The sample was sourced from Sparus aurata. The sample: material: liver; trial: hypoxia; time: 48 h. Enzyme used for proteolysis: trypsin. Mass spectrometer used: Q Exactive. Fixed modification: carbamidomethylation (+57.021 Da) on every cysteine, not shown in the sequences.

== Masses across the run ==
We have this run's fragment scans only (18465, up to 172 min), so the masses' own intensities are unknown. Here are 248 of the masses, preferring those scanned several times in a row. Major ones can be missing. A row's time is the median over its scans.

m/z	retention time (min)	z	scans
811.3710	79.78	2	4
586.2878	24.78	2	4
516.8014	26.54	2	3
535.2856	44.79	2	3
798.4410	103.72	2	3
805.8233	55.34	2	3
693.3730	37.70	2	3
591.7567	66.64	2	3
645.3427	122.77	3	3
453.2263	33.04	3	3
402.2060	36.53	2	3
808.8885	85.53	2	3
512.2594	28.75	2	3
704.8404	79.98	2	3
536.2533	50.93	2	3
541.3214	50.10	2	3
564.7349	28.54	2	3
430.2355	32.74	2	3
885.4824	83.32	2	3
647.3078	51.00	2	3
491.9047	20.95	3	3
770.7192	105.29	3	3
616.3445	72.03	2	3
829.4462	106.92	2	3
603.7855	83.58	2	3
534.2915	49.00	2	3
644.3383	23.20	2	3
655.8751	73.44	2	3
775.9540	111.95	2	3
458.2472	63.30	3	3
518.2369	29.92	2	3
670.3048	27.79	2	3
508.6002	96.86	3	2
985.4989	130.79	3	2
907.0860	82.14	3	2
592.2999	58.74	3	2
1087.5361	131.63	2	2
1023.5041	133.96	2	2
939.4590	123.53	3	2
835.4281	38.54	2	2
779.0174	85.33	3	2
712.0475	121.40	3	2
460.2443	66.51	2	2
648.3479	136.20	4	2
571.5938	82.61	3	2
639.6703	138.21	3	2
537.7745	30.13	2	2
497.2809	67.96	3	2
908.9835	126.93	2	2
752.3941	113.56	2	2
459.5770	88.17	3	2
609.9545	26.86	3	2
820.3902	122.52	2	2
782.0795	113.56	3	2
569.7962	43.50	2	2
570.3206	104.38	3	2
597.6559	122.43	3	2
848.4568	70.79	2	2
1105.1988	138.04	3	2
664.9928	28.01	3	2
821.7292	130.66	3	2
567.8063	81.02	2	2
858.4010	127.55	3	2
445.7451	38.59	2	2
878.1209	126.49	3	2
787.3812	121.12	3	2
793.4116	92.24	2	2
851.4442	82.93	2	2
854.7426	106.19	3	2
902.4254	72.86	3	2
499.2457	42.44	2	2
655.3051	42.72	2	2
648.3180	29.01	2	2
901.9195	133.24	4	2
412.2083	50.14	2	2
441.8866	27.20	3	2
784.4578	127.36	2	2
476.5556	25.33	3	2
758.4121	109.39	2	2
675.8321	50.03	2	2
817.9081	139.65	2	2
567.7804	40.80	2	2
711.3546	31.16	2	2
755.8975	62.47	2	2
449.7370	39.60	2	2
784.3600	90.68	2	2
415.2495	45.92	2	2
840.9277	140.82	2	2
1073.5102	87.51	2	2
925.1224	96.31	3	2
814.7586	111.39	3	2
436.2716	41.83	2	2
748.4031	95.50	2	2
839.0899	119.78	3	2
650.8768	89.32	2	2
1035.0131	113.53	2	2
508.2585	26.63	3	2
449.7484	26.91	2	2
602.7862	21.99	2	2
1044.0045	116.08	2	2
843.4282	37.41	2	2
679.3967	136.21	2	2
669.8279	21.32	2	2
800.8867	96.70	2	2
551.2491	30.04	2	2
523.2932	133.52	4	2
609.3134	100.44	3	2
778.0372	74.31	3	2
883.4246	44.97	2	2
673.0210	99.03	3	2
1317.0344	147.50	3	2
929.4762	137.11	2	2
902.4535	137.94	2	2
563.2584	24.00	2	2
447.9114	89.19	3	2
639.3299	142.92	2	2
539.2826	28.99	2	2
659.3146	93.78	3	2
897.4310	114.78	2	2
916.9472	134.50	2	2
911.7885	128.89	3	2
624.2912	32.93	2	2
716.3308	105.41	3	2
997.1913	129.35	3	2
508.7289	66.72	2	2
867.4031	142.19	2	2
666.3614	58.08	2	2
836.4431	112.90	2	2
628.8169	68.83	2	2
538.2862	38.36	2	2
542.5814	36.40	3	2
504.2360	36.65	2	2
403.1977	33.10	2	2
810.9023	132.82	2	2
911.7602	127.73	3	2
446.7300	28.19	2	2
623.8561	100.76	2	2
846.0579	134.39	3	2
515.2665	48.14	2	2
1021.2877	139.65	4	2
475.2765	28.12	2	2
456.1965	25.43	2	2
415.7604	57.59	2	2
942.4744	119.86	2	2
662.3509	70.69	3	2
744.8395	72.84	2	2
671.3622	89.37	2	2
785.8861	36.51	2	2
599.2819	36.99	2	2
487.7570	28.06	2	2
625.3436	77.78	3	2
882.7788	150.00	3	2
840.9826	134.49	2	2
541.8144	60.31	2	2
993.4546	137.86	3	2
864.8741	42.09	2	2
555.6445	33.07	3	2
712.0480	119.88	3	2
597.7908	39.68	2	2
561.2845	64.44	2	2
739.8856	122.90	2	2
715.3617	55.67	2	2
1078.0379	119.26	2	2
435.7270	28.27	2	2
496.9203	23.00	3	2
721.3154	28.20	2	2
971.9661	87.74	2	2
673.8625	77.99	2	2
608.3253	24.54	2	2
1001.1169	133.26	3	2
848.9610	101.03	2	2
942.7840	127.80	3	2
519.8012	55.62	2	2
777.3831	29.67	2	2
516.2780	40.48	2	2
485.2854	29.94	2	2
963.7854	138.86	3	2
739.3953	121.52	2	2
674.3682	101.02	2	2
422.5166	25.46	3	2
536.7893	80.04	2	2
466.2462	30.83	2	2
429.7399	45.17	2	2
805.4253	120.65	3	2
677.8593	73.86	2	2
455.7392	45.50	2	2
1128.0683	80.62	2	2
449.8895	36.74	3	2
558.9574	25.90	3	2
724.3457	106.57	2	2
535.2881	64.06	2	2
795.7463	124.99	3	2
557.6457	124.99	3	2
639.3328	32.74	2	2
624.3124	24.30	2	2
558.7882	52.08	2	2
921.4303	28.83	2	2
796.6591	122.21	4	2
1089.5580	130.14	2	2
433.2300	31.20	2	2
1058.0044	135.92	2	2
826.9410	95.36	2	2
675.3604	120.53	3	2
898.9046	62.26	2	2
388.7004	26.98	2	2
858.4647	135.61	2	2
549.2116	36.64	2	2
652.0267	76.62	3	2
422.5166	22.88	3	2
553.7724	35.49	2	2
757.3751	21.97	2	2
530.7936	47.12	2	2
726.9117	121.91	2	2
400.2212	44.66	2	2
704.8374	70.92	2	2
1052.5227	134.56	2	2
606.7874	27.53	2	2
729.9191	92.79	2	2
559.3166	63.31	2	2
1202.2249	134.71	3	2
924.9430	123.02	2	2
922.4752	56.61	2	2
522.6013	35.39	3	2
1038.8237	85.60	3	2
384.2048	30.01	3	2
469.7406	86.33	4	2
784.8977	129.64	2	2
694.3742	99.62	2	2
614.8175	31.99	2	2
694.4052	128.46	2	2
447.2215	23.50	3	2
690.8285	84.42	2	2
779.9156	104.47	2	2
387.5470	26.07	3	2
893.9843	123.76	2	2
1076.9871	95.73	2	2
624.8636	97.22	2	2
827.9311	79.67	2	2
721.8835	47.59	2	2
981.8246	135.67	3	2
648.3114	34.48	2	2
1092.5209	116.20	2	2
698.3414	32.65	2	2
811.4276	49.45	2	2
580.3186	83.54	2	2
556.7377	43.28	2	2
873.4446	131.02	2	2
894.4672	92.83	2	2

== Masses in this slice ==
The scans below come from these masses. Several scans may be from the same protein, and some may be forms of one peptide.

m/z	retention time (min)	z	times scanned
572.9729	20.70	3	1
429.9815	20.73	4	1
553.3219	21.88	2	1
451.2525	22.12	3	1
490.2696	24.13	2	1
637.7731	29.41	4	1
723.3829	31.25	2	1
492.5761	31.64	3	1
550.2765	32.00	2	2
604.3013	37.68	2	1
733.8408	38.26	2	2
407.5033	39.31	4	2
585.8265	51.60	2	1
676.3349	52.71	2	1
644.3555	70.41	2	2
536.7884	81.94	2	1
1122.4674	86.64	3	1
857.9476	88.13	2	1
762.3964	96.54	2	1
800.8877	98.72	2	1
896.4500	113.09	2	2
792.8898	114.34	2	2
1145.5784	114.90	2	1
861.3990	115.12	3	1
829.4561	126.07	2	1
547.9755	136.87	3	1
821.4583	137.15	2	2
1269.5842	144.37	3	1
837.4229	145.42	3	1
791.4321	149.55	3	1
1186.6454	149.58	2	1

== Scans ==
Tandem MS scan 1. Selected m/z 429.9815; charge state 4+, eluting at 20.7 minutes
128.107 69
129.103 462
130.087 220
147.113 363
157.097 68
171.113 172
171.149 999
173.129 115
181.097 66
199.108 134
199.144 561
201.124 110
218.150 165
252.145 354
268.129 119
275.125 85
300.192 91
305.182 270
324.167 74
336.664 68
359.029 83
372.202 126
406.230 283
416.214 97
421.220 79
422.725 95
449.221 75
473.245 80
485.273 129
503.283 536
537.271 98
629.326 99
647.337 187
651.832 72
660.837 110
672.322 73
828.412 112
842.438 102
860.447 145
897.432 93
Match: VVTPSVHHGGVGSPTSAK [very strong, 99%]
From: Acyl-coenzyme A thioesterase 11 (ACOT11, A0A671XTR2)
What each peak is: y1 (147.113); y2 (218.150); y3 (305.182); y4 (406.230); y5 (503.283); y5++ (252.145); y7 (647.337); y10 (860.447); y14++ (660.837); y15+++ (473.245); b2 (199.144); b3 (300.192); y1-H2O (129.103); y1-NH3 (130.087); y2-NH3 (201.124); y5-H2O (485.273); y7-H2O (629.326); y10-H2O (842.438); y14-H2O++ (651.832); a2 (171.149); GV internal (157.097); TP-CO internal (171.113); TP-H2O internal (181.097); TP internal (199.108); HH internal (275.125); SVH internal (324.167); PSVH internal (421.220)

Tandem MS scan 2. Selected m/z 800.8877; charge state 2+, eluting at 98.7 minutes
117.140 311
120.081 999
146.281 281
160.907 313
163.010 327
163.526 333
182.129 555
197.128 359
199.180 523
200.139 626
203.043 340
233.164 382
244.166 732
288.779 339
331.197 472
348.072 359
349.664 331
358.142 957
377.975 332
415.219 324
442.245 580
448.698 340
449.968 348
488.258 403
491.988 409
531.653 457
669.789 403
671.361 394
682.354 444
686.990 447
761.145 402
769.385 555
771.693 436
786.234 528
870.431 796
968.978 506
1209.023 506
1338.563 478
Match: QVM(+15.99)DQITSGFFSPK [strong, 90%]
From: Alpha-1,4 glucan phosphorylase (PYGL, A0A671WEA0)
What each peak is: y2 (244.166); y3 (331.197); y6 (682.354); y7 (769.385); y8 (870.431); b3-NH3 (358.142); a2 (200.139); immonium F (120.081)

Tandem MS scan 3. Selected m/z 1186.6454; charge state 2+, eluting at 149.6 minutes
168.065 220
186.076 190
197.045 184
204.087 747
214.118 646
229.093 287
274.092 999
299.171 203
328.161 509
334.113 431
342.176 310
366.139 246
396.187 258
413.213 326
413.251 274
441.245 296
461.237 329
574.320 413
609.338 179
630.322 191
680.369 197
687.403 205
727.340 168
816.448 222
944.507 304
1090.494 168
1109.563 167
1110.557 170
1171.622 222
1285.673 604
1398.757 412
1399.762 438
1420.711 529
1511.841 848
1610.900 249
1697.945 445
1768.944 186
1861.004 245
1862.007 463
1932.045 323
Match: VNNIAYSVLINNLQELLNAEK [very strong, 99%]
From: Carboxypeptidase A4 (CPA2, A0A671TW43)
What each peak is: y4 (461.237); y5 (574.320); y6 (687.403); y7 (816.448); y8 (944.507); y10 (1171.622); y11 (1285.673); y12 (1398.757); y13 (1511.841); y14 (1610.900); y15 (1697.945); y16 (1861.004); y17 (1932.045); b2 (214.118); b3 (328.161); b4 (441.245); a4 (413.251); NN internal (229.093); NIA internal (299.171); NNI internal (342.176); NNIA internal (413.213); y12 13C (1399.762); y16 13C (1862.007)

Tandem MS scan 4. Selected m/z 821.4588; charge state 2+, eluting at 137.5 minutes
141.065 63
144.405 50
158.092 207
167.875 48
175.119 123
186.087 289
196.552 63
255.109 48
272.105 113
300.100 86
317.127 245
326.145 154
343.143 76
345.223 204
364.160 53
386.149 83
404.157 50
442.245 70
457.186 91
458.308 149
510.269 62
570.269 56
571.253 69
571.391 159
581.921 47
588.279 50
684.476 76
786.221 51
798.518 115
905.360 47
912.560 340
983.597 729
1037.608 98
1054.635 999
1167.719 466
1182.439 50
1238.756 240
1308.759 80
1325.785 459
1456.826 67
Match: NAMSALAANNLLLGLR [very strong, 99%]
From: Glyoxylate reductase/hydroxypyruvate reductase (grhprb, A0A671UIE2)
What each peak is: y1 (175.119); y3 (345.223); y4 (458.308); y5 (571.391); y6 (684.476); y7 (798.518); y8 (912.560); y9 (983.597); y10 (1054.635); y11 (1167.719); y12 (1238.756); y13 (1325.785); y14 (1456.826); b2 (186.087); b3 (317.127); b4 (404.157); b6 (588.279); y10-NH3 (1037.608); y13-NH3 (1308.759); b3-NH3 (300.100); b4-H2O (386.149); b5-H2O (457.186); b6-H2O (570.269); b6-NH3 (571.253); a2 (158.092)

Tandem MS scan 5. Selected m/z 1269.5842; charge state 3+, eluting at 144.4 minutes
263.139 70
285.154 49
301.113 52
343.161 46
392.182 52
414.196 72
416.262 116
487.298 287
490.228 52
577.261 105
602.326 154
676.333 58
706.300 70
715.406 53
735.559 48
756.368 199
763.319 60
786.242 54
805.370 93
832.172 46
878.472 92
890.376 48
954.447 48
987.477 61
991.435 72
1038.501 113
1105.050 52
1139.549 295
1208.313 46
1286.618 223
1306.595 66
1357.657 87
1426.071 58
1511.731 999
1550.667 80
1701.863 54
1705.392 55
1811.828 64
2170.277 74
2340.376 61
Match: VYEGQVEVTGDEFNVESIDGQPGAFTCYLDAGLAR [very strong, 99%]
From: Large ribosomal subunit protein uL18 (RPL5, A0A671V307)
What each peak is: y4 (416.262); y5 (487.298); y6 (602.326); y7 (715.406); y8 (878.472); y9 (1038.501); y10 (1139.549); y11 (1286.618); y12 (1357.657); y14 (1511.731); y14++ (756.368); y17 (1811.828); b2 (263.139); b3 (392.182); b5 (577.261); b6 (676.333); b7 (805.370); y18-NH3++ (954.447); b9-H2O (987.477); b14-NH3 (1550.667); GQV internal (285.154); DGQ internal (301.113); NVE internal (343.161); EGQV internal (414.196); EFNV internal (490.228)

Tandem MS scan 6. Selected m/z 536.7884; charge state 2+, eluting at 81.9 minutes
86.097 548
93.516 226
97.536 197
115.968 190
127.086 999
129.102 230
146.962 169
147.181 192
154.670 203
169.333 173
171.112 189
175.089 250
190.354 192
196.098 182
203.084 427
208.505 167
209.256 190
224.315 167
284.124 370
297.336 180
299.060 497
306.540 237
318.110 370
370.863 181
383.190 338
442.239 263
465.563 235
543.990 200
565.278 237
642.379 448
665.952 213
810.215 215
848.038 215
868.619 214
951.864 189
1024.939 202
Match: AMDLPADVIK [strong, 90%]
From: a variant or close relative of Fatty acid-binding protein, liver-type (Q4QY75)
What each peak is: y6 (642.379); b2 (203.084); b3 (318.110); y1-H2O (129.102); a2 (175.089); PAD internal (284.124); PADV internal (383.190); immonium L/I (86.097)

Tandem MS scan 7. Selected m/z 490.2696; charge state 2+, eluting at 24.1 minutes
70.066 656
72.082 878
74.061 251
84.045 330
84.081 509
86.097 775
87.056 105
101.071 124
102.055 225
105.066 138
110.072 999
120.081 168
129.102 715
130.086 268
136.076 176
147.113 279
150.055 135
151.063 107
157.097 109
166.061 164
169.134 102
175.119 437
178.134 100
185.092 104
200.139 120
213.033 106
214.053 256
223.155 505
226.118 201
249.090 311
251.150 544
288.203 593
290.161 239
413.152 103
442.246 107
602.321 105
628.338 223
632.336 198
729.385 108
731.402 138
Match: HLTPAGDLR [strong, 95%]
From: Presequence protease, mitochondrial (PITRM1, A0A671YWV9)
What each peak is: y1 (175.119); y2 (288.203); y6 (628.338); y7 (729.385); b2 (251.150); y4-H2O (442.246); a2 (223.155); PAG internal (226.118); immonium P (70.066); immonium T (74.061); immonium L/I (86.097); immonium H (110.072)

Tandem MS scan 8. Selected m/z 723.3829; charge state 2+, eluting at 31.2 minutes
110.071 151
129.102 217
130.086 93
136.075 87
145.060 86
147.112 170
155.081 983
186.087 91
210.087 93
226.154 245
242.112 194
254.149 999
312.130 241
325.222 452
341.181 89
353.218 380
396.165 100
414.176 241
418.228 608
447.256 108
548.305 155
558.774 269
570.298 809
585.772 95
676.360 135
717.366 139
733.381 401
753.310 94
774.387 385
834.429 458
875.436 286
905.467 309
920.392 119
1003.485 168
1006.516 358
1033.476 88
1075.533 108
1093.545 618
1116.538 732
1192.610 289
Match: PGVVSTATGGATGSGVK [very strong, 99%]
From: Calpastatin (cast, A0A671UB59)
What each peak is: y1 (147.112); y5 (447.256); y6 (548.305); y8 (676.360); y9 (733.381); y10 (834.429); y11 (905.467); y12 (1006.516); y13 (1093.545); y14 (1192.610); b2 (155.081); b3 (254.149); b4 (353.218); y1-H2O (129.102); y1-NH3 (130.086); y13-H2O (1075.533); a3 (226.154); a4 (325.222); GS internal (145.060); GGA internal (186.087)

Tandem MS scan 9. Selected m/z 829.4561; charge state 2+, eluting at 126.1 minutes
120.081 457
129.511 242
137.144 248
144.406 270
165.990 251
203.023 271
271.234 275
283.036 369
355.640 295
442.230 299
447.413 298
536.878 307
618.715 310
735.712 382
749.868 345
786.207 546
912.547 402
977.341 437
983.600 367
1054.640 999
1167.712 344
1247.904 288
Against scan 4, this peptide measures about 15.99 Da heavier. Shared peaks include scan 4's y8, y9, y10 and y11.
Match: NAM(+15.99)SALAANNLLLGLR [strong, 90%]
From: Glyoxylate reductase/hydroxypyruvate reductase (grhprb, A0A671UIE2)
What each peak is: y8 (912.547); y9 (983.600); y10 (1054.640); y11 (1167.712)

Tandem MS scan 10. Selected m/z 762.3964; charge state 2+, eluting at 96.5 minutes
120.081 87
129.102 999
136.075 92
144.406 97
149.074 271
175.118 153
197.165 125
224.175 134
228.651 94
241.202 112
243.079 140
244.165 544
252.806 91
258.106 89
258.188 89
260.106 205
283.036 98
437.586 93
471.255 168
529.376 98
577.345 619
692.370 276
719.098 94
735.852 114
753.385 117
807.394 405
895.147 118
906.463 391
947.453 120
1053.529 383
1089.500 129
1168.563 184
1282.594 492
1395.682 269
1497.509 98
Match: KLNDFVDDAAFIR [very strong, 99%]
From: Alpha-1,4 glucan phosphorylase (PYGL, A0A671WEA0)
What each peak is: y1 (175.118); y5 (577.345); y6 (692.370); y7 (807.394); y8 (906.463); y9 (1053.529); y10 (1168.563); y11 (1282.594); y12 (1395.682); b4 (471.255); b2-H2O (224.175); p-H2O++ (753.385); DAA internal (258.106); immonium F (120.081)

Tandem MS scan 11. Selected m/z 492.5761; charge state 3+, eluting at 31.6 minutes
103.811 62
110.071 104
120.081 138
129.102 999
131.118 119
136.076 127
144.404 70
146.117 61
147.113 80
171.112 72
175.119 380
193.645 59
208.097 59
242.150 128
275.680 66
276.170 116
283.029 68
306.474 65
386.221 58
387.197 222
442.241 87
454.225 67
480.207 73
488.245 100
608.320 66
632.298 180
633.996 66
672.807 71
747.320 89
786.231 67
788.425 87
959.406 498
Match: IQFKPDDGSTPDR [very strong, 99%]
From: Far upstream element (FUSE) binding protein 1 (FUBP1, A0A671VBB2)
What each peak is: y1 (175.119); y3 (387.197); y4 (488.245); y6 (632.298); y7 (747.320); y9 (959.406); y9++ (480.207); b2 (242.150); y12-H2O++ (672.807); FK internal (276.170); immonium F (120.081)

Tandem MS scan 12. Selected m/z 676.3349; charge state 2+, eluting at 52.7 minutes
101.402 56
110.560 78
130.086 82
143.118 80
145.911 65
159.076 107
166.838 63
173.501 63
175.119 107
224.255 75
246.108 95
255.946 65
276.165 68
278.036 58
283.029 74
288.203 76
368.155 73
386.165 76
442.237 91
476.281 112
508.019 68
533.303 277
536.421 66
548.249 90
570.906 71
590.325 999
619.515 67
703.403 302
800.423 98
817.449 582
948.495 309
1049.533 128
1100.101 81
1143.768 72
Match: TGSGTMNLGGSLTR [very strong, 99%]
From: F-actin-capping protein subunit beta (CAPZB, A0A671TJJ0)
What each peak is: y1 (175.119); y2 (276.165); y4 (476.281); y5 (533.303); y6 (590.325); y7 (703.403); y8 (817.449); y9 (948.495); y10 (1049.533); b2 (159.076); b3 (246.108); y8-NH3 (800.423); b5-H2O (386.165)

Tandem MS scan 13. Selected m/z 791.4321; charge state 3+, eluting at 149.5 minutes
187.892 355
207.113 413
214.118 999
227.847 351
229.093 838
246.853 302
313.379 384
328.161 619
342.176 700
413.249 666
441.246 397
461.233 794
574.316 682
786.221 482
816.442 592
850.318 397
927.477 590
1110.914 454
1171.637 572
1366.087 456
Same neutral mass as scan 3, in a different charge state and at about the same time. Shared peaks include scan 3's b2, b3, b4, y4, y5, y7 and y10.
Match: VNNIAYSVLINNLQELLNAEK [strong, 90%]
From: Carboxypeptidase A4 (CPA2, A0A671TW43)
What each peak is: y4 (461.233); y5 (574.316); y7 (816.442); y10 (1171.637); b2 (214.118); b3 (328.161); b4 (441.246); y8-NH3 (927.477); a4 (413.249); NN internal (229.093); NNI internal (342.176)

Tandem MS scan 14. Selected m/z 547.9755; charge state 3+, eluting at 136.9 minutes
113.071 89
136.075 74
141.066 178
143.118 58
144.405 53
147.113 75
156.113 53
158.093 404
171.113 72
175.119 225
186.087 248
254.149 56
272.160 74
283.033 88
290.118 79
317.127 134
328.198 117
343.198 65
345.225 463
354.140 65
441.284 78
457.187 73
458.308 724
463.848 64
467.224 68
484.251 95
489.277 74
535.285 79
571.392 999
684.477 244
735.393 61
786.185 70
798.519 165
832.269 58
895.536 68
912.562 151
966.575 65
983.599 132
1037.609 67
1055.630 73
Same neutral mass as scan 4, in a different charge state. The peaks in common include scan 4's y1, y3, y4, y5, y6, y7, y8 and y9.
Match: NAMSALAANNLLLGLR [very strong, 99%]
From: Glyoxylate reductase/hydroxypyruvate reductase (grhprb, A0A671UIE2)
What each peak is: y1 (175.119); y3 (345.225); y4 (458.308); y5 (571.392); y6 (684.477); y7 (798.519); y8 (912.562); y9 (983.599); b2 (186.087); b3 (317.127); y3-NH3 (328.198); y4-NH3 (441.284); y8-NH3 (895.536); y9-NH3 (966.575); y10-NH3 (1037.609); b5-H2O (457.187); a2 (158.093); LG-CO internal (143.118); LG internal (171.113); SAL-H2O internal (254.149); SAL internal (272.160); AMS internal (290.118); SALA internal (343.198)

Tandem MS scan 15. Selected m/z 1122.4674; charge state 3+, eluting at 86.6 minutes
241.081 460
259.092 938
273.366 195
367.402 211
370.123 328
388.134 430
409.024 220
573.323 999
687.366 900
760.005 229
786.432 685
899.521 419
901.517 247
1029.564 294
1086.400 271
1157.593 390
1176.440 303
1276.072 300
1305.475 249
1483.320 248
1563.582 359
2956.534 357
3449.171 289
Match: QERMEDEEEEEEEEEEEEEIVNPTEVK [strong, 90%]
From: Acyl-coenzyme A thioesterase 11 (ACOT11, A0A671XTR2)
What each peak is: y5 (573.323); y6 (687.366); y7 (786.432); y8 (899.521); y10 (1157.593); b9 (1176.440); b10 (1305.475); b12 (1563.582); b2-NH3 (241.081); EE internal (259.092); EEE-H2O internal (370.123); EEE internal (388.134)

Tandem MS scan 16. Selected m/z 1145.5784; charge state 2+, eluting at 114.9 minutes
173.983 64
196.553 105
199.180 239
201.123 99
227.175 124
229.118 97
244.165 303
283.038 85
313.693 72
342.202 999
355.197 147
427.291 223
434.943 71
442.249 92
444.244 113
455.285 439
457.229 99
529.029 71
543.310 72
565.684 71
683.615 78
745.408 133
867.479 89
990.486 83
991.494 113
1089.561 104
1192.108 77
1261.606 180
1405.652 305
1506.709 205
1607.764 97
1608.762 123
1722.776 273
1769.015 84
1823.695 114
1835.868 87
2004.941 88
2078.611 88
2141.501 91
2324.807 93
Match: IIDIIDTTGSGDVNMTTVAEPK [very strong, 99%]
From: Tripeptidyl-peptidase 2 (TPP2, A0A671TKE1)
What each peak is: y2 (244.165); y4 (444.244); y5 (543.310); y7 (745.408); y9 (990.486); y10 (1089.561); y12 (1261.606); y14 (1405.652); y15 (1506.709); y16 (1607.764); y17 (1722.776); y18 (1835.868); b2 (227.175); b3 (342.202); b4 (455.285); y3-H2O (355.197); b8-H2O (867.479); a2 (199.180); a4 (427.291); TV internal (201.123); ID internal (229.118); DIID internal (457.229); y16 13C (1608.762)

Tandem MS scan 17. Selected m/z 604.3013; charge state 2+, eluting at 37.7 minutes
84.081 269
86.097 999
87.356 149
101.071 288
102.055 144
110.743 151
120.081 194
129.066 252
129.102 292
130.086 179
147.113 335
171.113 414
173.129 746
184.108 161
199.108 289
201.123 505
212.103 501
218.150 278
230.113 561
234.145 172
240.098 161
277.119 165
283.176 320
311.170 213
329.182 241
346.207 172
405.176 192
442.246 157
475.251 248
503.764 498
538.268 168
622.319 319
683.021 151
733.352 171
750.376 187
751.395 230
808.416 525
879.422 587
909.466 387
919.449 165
Match: GATVEQFEQAK [very strong, 99%]
From: Enoyl-CoA delta isomerase 2 (ECI2, A0A671YF58)
What each peak is: y1 (147.113); y2 (218.150); y3 (346.207); y4 (475.251); y5 (622.319); y6 (750.376); y7 (879.422); b2 (129.066); b3 (230.113); b4 (329.182); b7 (733.352); y1-H2O (129.102); y1-NH3 (130.086); y2-NH3 (201.123); b3-H2O (212.103); b4-H2O (311.170); a2 (101.071); FE internal (277.119); EQF internal (405.176); immonium K-NH3 (84.081); immonium E (102.055); immonium F (120.081)

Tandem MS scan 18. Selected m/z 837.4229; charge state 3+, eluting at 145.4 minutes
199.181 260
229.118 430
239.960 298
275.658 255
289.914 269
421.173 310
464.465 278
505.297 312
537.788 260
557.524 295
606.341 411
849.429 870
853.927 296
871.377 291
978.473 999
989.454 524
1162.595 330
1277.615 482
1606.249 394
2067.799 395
Match: VYEQLSGTEILDAIENETSGTLK [strong, 90%]
From: Annexin (anxa13, A0A671X5Q3)
What each peak is: y5 (505.297); y6 (606.341); y8 (849.429); y9 (978.473); y11 (1162.595); y12 (1277.615); b9-H2O (989.454); LD internal (229.118); YEQ internal (421.173)

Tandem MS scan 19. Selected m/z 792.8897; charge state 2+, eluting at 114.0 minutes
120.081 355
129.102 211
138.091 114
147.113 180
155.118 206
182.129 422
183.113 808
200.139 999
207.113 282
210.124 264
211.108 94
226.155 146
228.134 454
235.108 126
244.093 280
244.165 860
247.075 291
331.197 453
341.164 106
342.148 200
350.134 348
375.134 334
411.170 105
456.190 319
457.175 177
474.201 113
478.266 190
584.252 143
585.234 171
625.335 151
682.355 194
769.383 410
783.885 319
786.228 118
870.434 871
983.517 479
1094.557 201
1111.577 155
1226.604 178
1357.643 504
Compared with scan 2, the neutral mass is about 16.00 Da lighter. The peaks in common include that scan's y2, y3, y6, y7 and y8.
Match: QVMDQITSGFFSPK [very strong, 99%]
From: Alpha-1,4 glucan phosphorylase (PYGL, A0A671WEA0)
What each peak is: y1 (147.113); y2 (244.165); y3 (331.197); y4 (478.266); y5 (625.335); y6 (682.355); y7 (769.383); y8 (870.434); y9 (983.517); y10 (1111.577); y11 (1226.604); y12 (1357.643); b2 (228.134); b4 (474.201); y1-H2O (129.102); y2-H2O (226.155); y10-NH3 (1094.557); b2-H2O (210.124); b2-NH3 (211.108); b3-H2O (341.164); b3-NH3 (342.148); b4-H2O (456.190); b4-NH3 (457.175); b5-H2O (584.252); b5-NH3 (585.234); a2 (200.139); p-H2O++ (783.885); FS-CO internal (207.113); FS internal (235.108); DQ internal (244.093); MD internal (247.075); MDQ internal (375.134); immonium F (120.081)

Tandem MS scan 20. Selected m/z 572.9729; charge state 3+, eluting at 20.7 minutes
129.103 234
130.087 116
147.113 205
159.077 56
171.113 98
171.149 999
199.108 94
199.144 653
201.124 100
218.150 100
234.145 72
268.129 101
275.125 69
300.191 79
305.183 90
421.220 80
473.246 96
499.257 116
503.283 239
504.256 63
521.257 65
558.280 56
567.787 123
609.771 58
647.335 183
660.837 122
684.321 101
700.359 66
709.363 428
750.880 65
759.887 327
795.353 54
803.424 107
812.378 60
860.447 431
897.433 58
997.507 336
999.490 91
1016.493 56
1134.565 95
Same neutral mass as scan 1, in a different charge state and at about the same time. Recurring here: that scan's y1, y2, y3, y5, y7, y10, y14++ and y15+++.
Match: VVTPSVHHGGVGSPTSAK [very strong, 99%]
From: Acyl-coenzyme A thioesterase 11 (ACOT11, A0A671XTR2)
What each peak is: y1 (147.113); y2 (218.150); y3 (305.183); y5 (503.283); y7 (647.335); y9 (803.424); y10 (860.447); y11 (997.507); y11++ (499.257); y12 (1134.565); y12++ (567.787); y14++ (660.837); y15++ (709.363); y15+++ (473.246); y16++ (759.887); b2 (199.144); b3 (300.191); y1-H2O (129.103); y1-NH3 (130.087); y2-NH3 (201.124); y15-H2O++ (700.359); y16-H2O++ (750.880); a2 (171.149); SA internal (159.077); TP-CO internal (171.113); TP internal (199.108); HH internal (275.125); PSVH internal (421.220); PSVHH internal (558.280)

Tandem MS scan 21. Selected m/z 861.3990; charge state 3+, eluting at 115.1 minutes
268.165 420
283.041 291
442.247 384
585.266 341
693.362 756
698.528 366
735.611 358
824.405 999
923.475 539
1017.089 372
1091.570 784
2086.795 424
Match: LENGPTNVGDEYSDPAVMNYLGAR [weak, 60%]
From: Uncharacterized protein (A0A671XAA4), if the peptide is right
What each peak is: y6 (693.362); y7 (824.405); y8 (923.475); y10 (1091.570); PAV internal (268.165)

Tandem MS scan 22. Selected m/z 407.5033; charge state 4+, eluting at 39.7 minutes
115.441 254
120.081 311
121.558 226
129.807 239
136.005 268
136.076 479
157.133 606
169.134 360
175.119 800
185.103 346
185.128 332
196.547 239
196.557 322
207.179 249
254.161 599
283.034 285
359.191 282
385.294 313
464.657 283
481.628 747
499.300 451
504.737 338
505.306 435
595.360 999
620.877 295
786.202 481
Match: IAPRPVAGPLRPQVR [strong, 90%]
From: 60S ribosomal protein L13 (RPL13, A0A671XSV9)
What each peak is: y1 (175.119); y4 (499.300); y11++ (595.360); y13+++ (481.628); y14+++ (505.306); b2 (185.128); a2 (157.133); PR internal (254.161)

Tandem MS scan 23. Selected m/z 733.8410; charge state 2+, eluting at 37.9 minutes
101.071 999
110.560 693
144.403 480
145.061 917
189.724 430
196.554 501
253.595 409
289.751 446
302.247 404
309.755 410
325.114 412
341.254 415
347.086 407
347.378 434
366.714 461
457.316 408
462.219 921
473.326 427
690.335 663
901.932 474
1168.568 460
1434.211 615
Match: SGQFTQQDIDEAK [strong, 90%]
From: Presequence protease, mitochondrial (PITRM1, A0A671YWV9)
What each peak is: y4 (462.219); y6 (690.335); b2 (145.061); immonium Q (101.071)

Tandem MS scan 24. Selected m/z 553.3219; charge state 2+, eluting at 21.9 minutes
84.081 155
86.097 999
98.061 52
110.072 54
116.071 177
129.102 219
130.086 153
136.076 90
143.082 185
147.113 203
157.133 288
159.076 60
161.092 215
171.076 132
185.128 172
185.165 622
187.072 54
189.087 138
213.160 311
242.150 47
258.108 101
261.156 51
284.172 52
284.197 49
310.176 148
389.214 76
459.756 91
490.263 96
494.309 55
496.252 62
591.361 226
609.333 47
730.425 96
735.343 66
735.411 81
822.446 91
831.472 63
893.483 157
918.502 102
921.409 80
Match: LVASGSPPIHK [very strong, 99%]
From: Peroxisomal bifunctional enzyme (EHHADH, A0A671Z256)
What each peak is: y1 (147.113); y2 (284.172); y4 (494.309); y5 (591.361); y7 (735.411); y8 (822.446); y9 (893.483); b2 (213.160); b3 (284.197); y1-H2O (129.102); y1-NH3 (130.086); a2 (185.165); AS internal (159.076); immonium K-NH3 (84.081); immonium L/I (86.097); immonium H (110.072)

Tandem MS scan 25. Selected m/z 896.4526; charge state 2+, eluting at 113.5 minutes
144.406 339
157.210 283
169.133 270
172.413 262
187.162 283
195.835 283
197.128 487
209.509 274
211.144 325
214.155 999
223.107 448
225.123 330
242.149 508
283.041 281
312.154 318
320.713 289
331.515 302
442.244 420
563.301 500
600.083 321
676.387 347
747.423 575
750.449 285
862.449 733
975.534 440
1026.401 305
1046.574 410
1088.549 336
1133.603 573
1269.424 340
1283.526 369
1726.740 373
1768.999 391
Match: QLSGGTDSALDALSDTLK [strong, 90%]
From: Calpastatin (cast, A0A671UB59)
What each peak is: y5 (563.301); y6 (676.387); y7 (747.423); y8 (862.449); y9 (975.534); y10 (1046.574); y11 (1133.603); b2 (242.149); b2-NH3 (225.123); b3-NH3 (312.154); a2 (214.155)

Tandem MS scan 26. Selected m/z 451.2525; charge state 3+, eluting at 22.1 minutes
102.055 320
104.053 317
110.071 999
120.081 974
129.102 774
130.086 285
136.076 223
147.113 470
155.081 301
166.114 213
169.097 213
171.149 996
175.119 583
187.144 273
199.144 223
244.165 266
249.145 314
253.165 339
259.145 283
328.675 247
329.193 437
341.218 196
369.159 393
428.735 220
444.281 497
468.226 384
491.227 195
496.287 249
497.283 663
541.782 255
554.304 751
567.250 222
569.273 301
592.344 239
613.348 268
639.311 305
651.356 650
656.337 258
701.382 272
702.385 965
Match: IRPEPLEGERR [strong, 90%]
From: Acyl-coenzyme A thioesterase 11 (ACOT11, A0A671XTR2)
What each peak is: y1 (175.119); y2++ (166.114); y4++ (259.145); y7++ (428.735); y9++ (541.782); b4 (496.287); b2-NH3 (253.165); immonium E (102.055)

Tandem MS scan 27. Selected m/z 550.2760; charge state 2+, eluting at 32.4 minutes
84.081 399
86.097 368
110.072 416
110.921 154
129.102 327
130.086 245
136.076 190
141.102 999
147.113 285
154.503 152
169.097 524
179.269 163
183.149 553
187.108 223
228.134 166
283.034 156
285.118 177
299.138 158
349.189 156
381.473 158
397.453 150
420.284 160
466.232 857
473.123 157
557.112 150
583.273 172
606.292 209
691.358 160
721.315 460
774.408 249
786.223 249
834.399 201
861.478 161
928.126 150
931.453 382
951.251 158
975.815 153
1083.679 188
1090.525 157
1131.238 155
Match: no confident match

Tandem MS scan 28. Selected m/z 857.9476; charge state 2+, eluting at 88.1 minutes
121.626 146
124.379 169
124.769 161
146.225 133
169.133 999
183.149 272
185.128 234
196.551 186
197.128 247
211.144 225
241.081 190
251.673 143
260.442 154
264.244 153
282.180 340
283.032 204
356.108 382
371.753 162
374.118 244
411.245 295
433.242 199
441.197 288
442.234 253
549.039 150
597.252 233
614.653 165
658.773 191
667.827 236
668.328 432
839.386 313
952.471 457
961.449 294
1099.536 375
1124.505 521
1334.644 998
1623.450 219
Match: IAPVPLYNSFSDVHR [strong, 90%]
From: Kynureninase (KYNU, A0A671YUM8)
What each peak is: y3 (411.245); y8 (961.449); y9 (1124.505); y11 (1334.644); y11++ (667.827); b2 (185.128); b3 (282.180)

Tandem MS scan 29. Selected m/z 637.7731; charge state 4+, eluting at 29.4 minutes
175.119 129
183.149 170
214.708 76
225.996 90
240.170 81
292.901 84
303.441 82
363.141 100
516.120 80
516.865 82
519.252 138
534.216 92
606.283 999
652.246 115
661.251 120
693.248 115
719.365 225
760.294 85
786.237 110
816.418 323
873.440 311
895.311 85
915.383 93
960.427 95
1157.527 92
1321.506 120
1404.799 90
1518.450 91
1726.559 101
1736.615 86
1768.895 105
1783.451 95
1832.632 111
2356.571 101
Match: DKDSDKEDEDSGPPCGPISTNER [strong, 90%]
From: Proteasome activator complex subunit 1 (PSME1, A0A671VJV3)
What each peak is: y1 (175.119); y4 (519.252); y5 (606.283); y6 (719.365); y7 (816.418); y8 (873.440); b12 (1321.506); b12++ (661.251); b12-H2O++ (652.246)

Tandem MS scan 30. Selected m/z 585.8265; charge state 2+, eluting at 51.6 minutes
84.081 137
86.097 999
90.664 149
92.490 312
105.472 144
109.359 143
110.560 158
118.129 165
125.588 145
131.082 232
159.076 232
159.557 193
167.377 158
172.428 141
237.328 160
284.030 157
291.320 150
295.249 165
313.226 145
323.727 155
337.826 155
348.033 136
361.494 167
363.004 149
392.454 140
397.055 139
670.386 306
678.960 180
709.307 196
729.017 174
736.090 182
Match: ASLTQGEVLPR [weak, 60%]
From: Mitochondrial coenzyme A transporter SLC25A42 (SLC25A42, A0A671WVV8), if the peptide is right
What each peak is: y6 (670.386); b2 (159.076); a2 (131.082); immonium L/I (86.097)

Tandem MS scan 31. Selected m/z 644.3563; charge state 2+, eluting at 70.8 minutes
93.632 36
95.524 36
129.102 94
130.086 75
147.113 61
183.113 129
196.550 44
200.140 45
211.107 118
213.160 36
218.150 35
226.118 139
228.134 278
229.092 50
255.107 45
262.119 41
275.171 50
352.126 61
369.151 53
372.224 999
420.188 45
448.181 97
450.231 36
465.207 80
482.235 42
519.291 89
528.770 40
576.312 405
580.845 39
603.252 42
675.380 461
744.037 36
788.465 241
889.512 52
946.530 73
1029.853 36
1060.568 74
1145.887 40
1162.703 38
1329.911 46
Match: LNNGTIVGFPGAK [very strong, 99%]
From: glutamate dehydrogenase [NAD(P)(+)] (GLUD2, A0A671YX47)
What each peak is: y1 (147.113); y2 (218.150); y3 (275.171); y4 (372.224); y5 (519.291); y6 (576.312); y7 (675.380); y8 (788.465); y9 (889.512); y10 (946.530); y11 (1060.568); b2 (228.134); y1-H2O (129.102); y1-NH3 (130.086); b2-NH3 (211.107); b5-H2O (482.235); a2 (200.140); IV internal (213.160); PGA internal (226.118); NN internal (229.092)

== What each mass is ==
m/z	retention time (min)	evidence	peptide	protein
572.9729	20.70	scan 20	VVTPSVHHGGVGSPTSAK	ACOT11
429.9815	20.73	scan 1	VVTPSVHHGGVGSPTSAK	ACOT11
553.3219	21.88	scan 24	LVASGSPPIHK	EHHADH
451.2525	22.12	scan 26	IRPEPLEGERR	ACOT11
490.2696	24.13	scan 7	HLTPAGDLR	PITRM1
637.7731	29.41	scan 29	DKDSDKEDEDSGPPCGPISTNER	PSME1
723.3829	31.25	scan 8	PGVVSTATGGATGSGVK	cast
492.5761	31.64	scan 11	IQFKPDDGSTPDR	FUBP1
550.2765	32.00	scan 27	not assigned	-
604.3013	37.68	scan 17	GATVEQFEQAK	ECI2
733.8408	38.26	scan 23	SGQFTQQDIDEAK	PITRM1
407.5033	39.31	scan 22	IAPRPVAGPLRPQVR	RPL13
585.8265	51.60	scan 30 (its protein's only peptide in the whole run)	ASLTQGEVLPR (uncertain)	SLC25A42, if the peptide is right (rests on one peptide)
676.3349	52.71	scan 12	TGSGTMNLGGSLTR	CAPZB
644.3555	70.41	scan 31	LNNGTIVGFPGAK	GLUD2
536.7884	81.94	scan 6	AMDLPADVIK	a variant or close relative of Fatty acid-binding protein, liver-type (Q4QY75)
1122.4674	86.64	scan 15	QERMEDEEEEEEEEEEEEEIVNPTEVK	ACOT11
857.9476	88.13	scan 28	IAPVPLYNSFSDVHR	KYNU
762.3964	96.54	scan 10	KLNDFVDDAAFIR	PYGL
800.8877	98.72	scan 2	QVM(+15.99)DQITSGFFSPK	PYGL
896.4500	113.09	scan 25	QLSGGTDSALDALSDTLK	cast
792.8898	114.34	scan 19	QVMDQITSGFFSPK	PYGL
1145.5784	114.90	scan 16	IIDIIDTTGSGDVNMTTVAEPK	TPP2
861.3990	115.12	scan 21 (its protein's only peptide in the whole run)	LENGPTNVGDEYSDPAVMNYLGAR (uncertain)	Uncharacterized protein (A0A671XAA4), if the peptide is right (rests on one peptide)
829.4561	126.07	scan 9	NAM(+15.99)SALAANNLLLGLR	grhprb
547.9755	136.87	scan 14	NAMSALAANNLLLGLR	grhprb
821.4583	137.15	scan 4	NAMSALAANNLLLGLR	grhprb
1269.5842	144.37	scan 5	VYEGQVEVTGDEFNVESIDGQPGAFTCYLDAGLAR	RPL5
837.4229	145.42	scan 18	VYEQLSGTEILDAIENETSGTLK	anxa13
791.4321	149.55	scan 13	VNNIAYSVLINNLQELLNAEK	CPA2
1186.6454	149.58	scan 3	VNNIAYSVLINNLQELLNAEK	CPA2

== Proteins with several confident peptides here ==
- Scans 1, 15, 20 and 26: 3 peptides of Acyl-coenzyme A thioesterase 11 (ACOT11, A0A671XTR2). These scans cover residues 12-38, 327-337 and 463-480 of its 623 residues.
- Scans 2, 10 and 19: 2 peptides of Alpha-1,4 glucan phosphorylase (PYGL, A0A671WEA0). These scans cover residues 519-531 and 739-752 of its 853 residues.
- Scans 7 and 23: 2 peptides of Presequence protease, mitochondrial (PITRM1, A0A671YWV9). These scans cover residues 726-734 and 932-944 of its 1025 residues.
- Scans 8 and 25: 2 peptides of Calpastatin (cast, A0A671UB59). These scans cover residues 60-76 and 869-886 of its 1064 residues.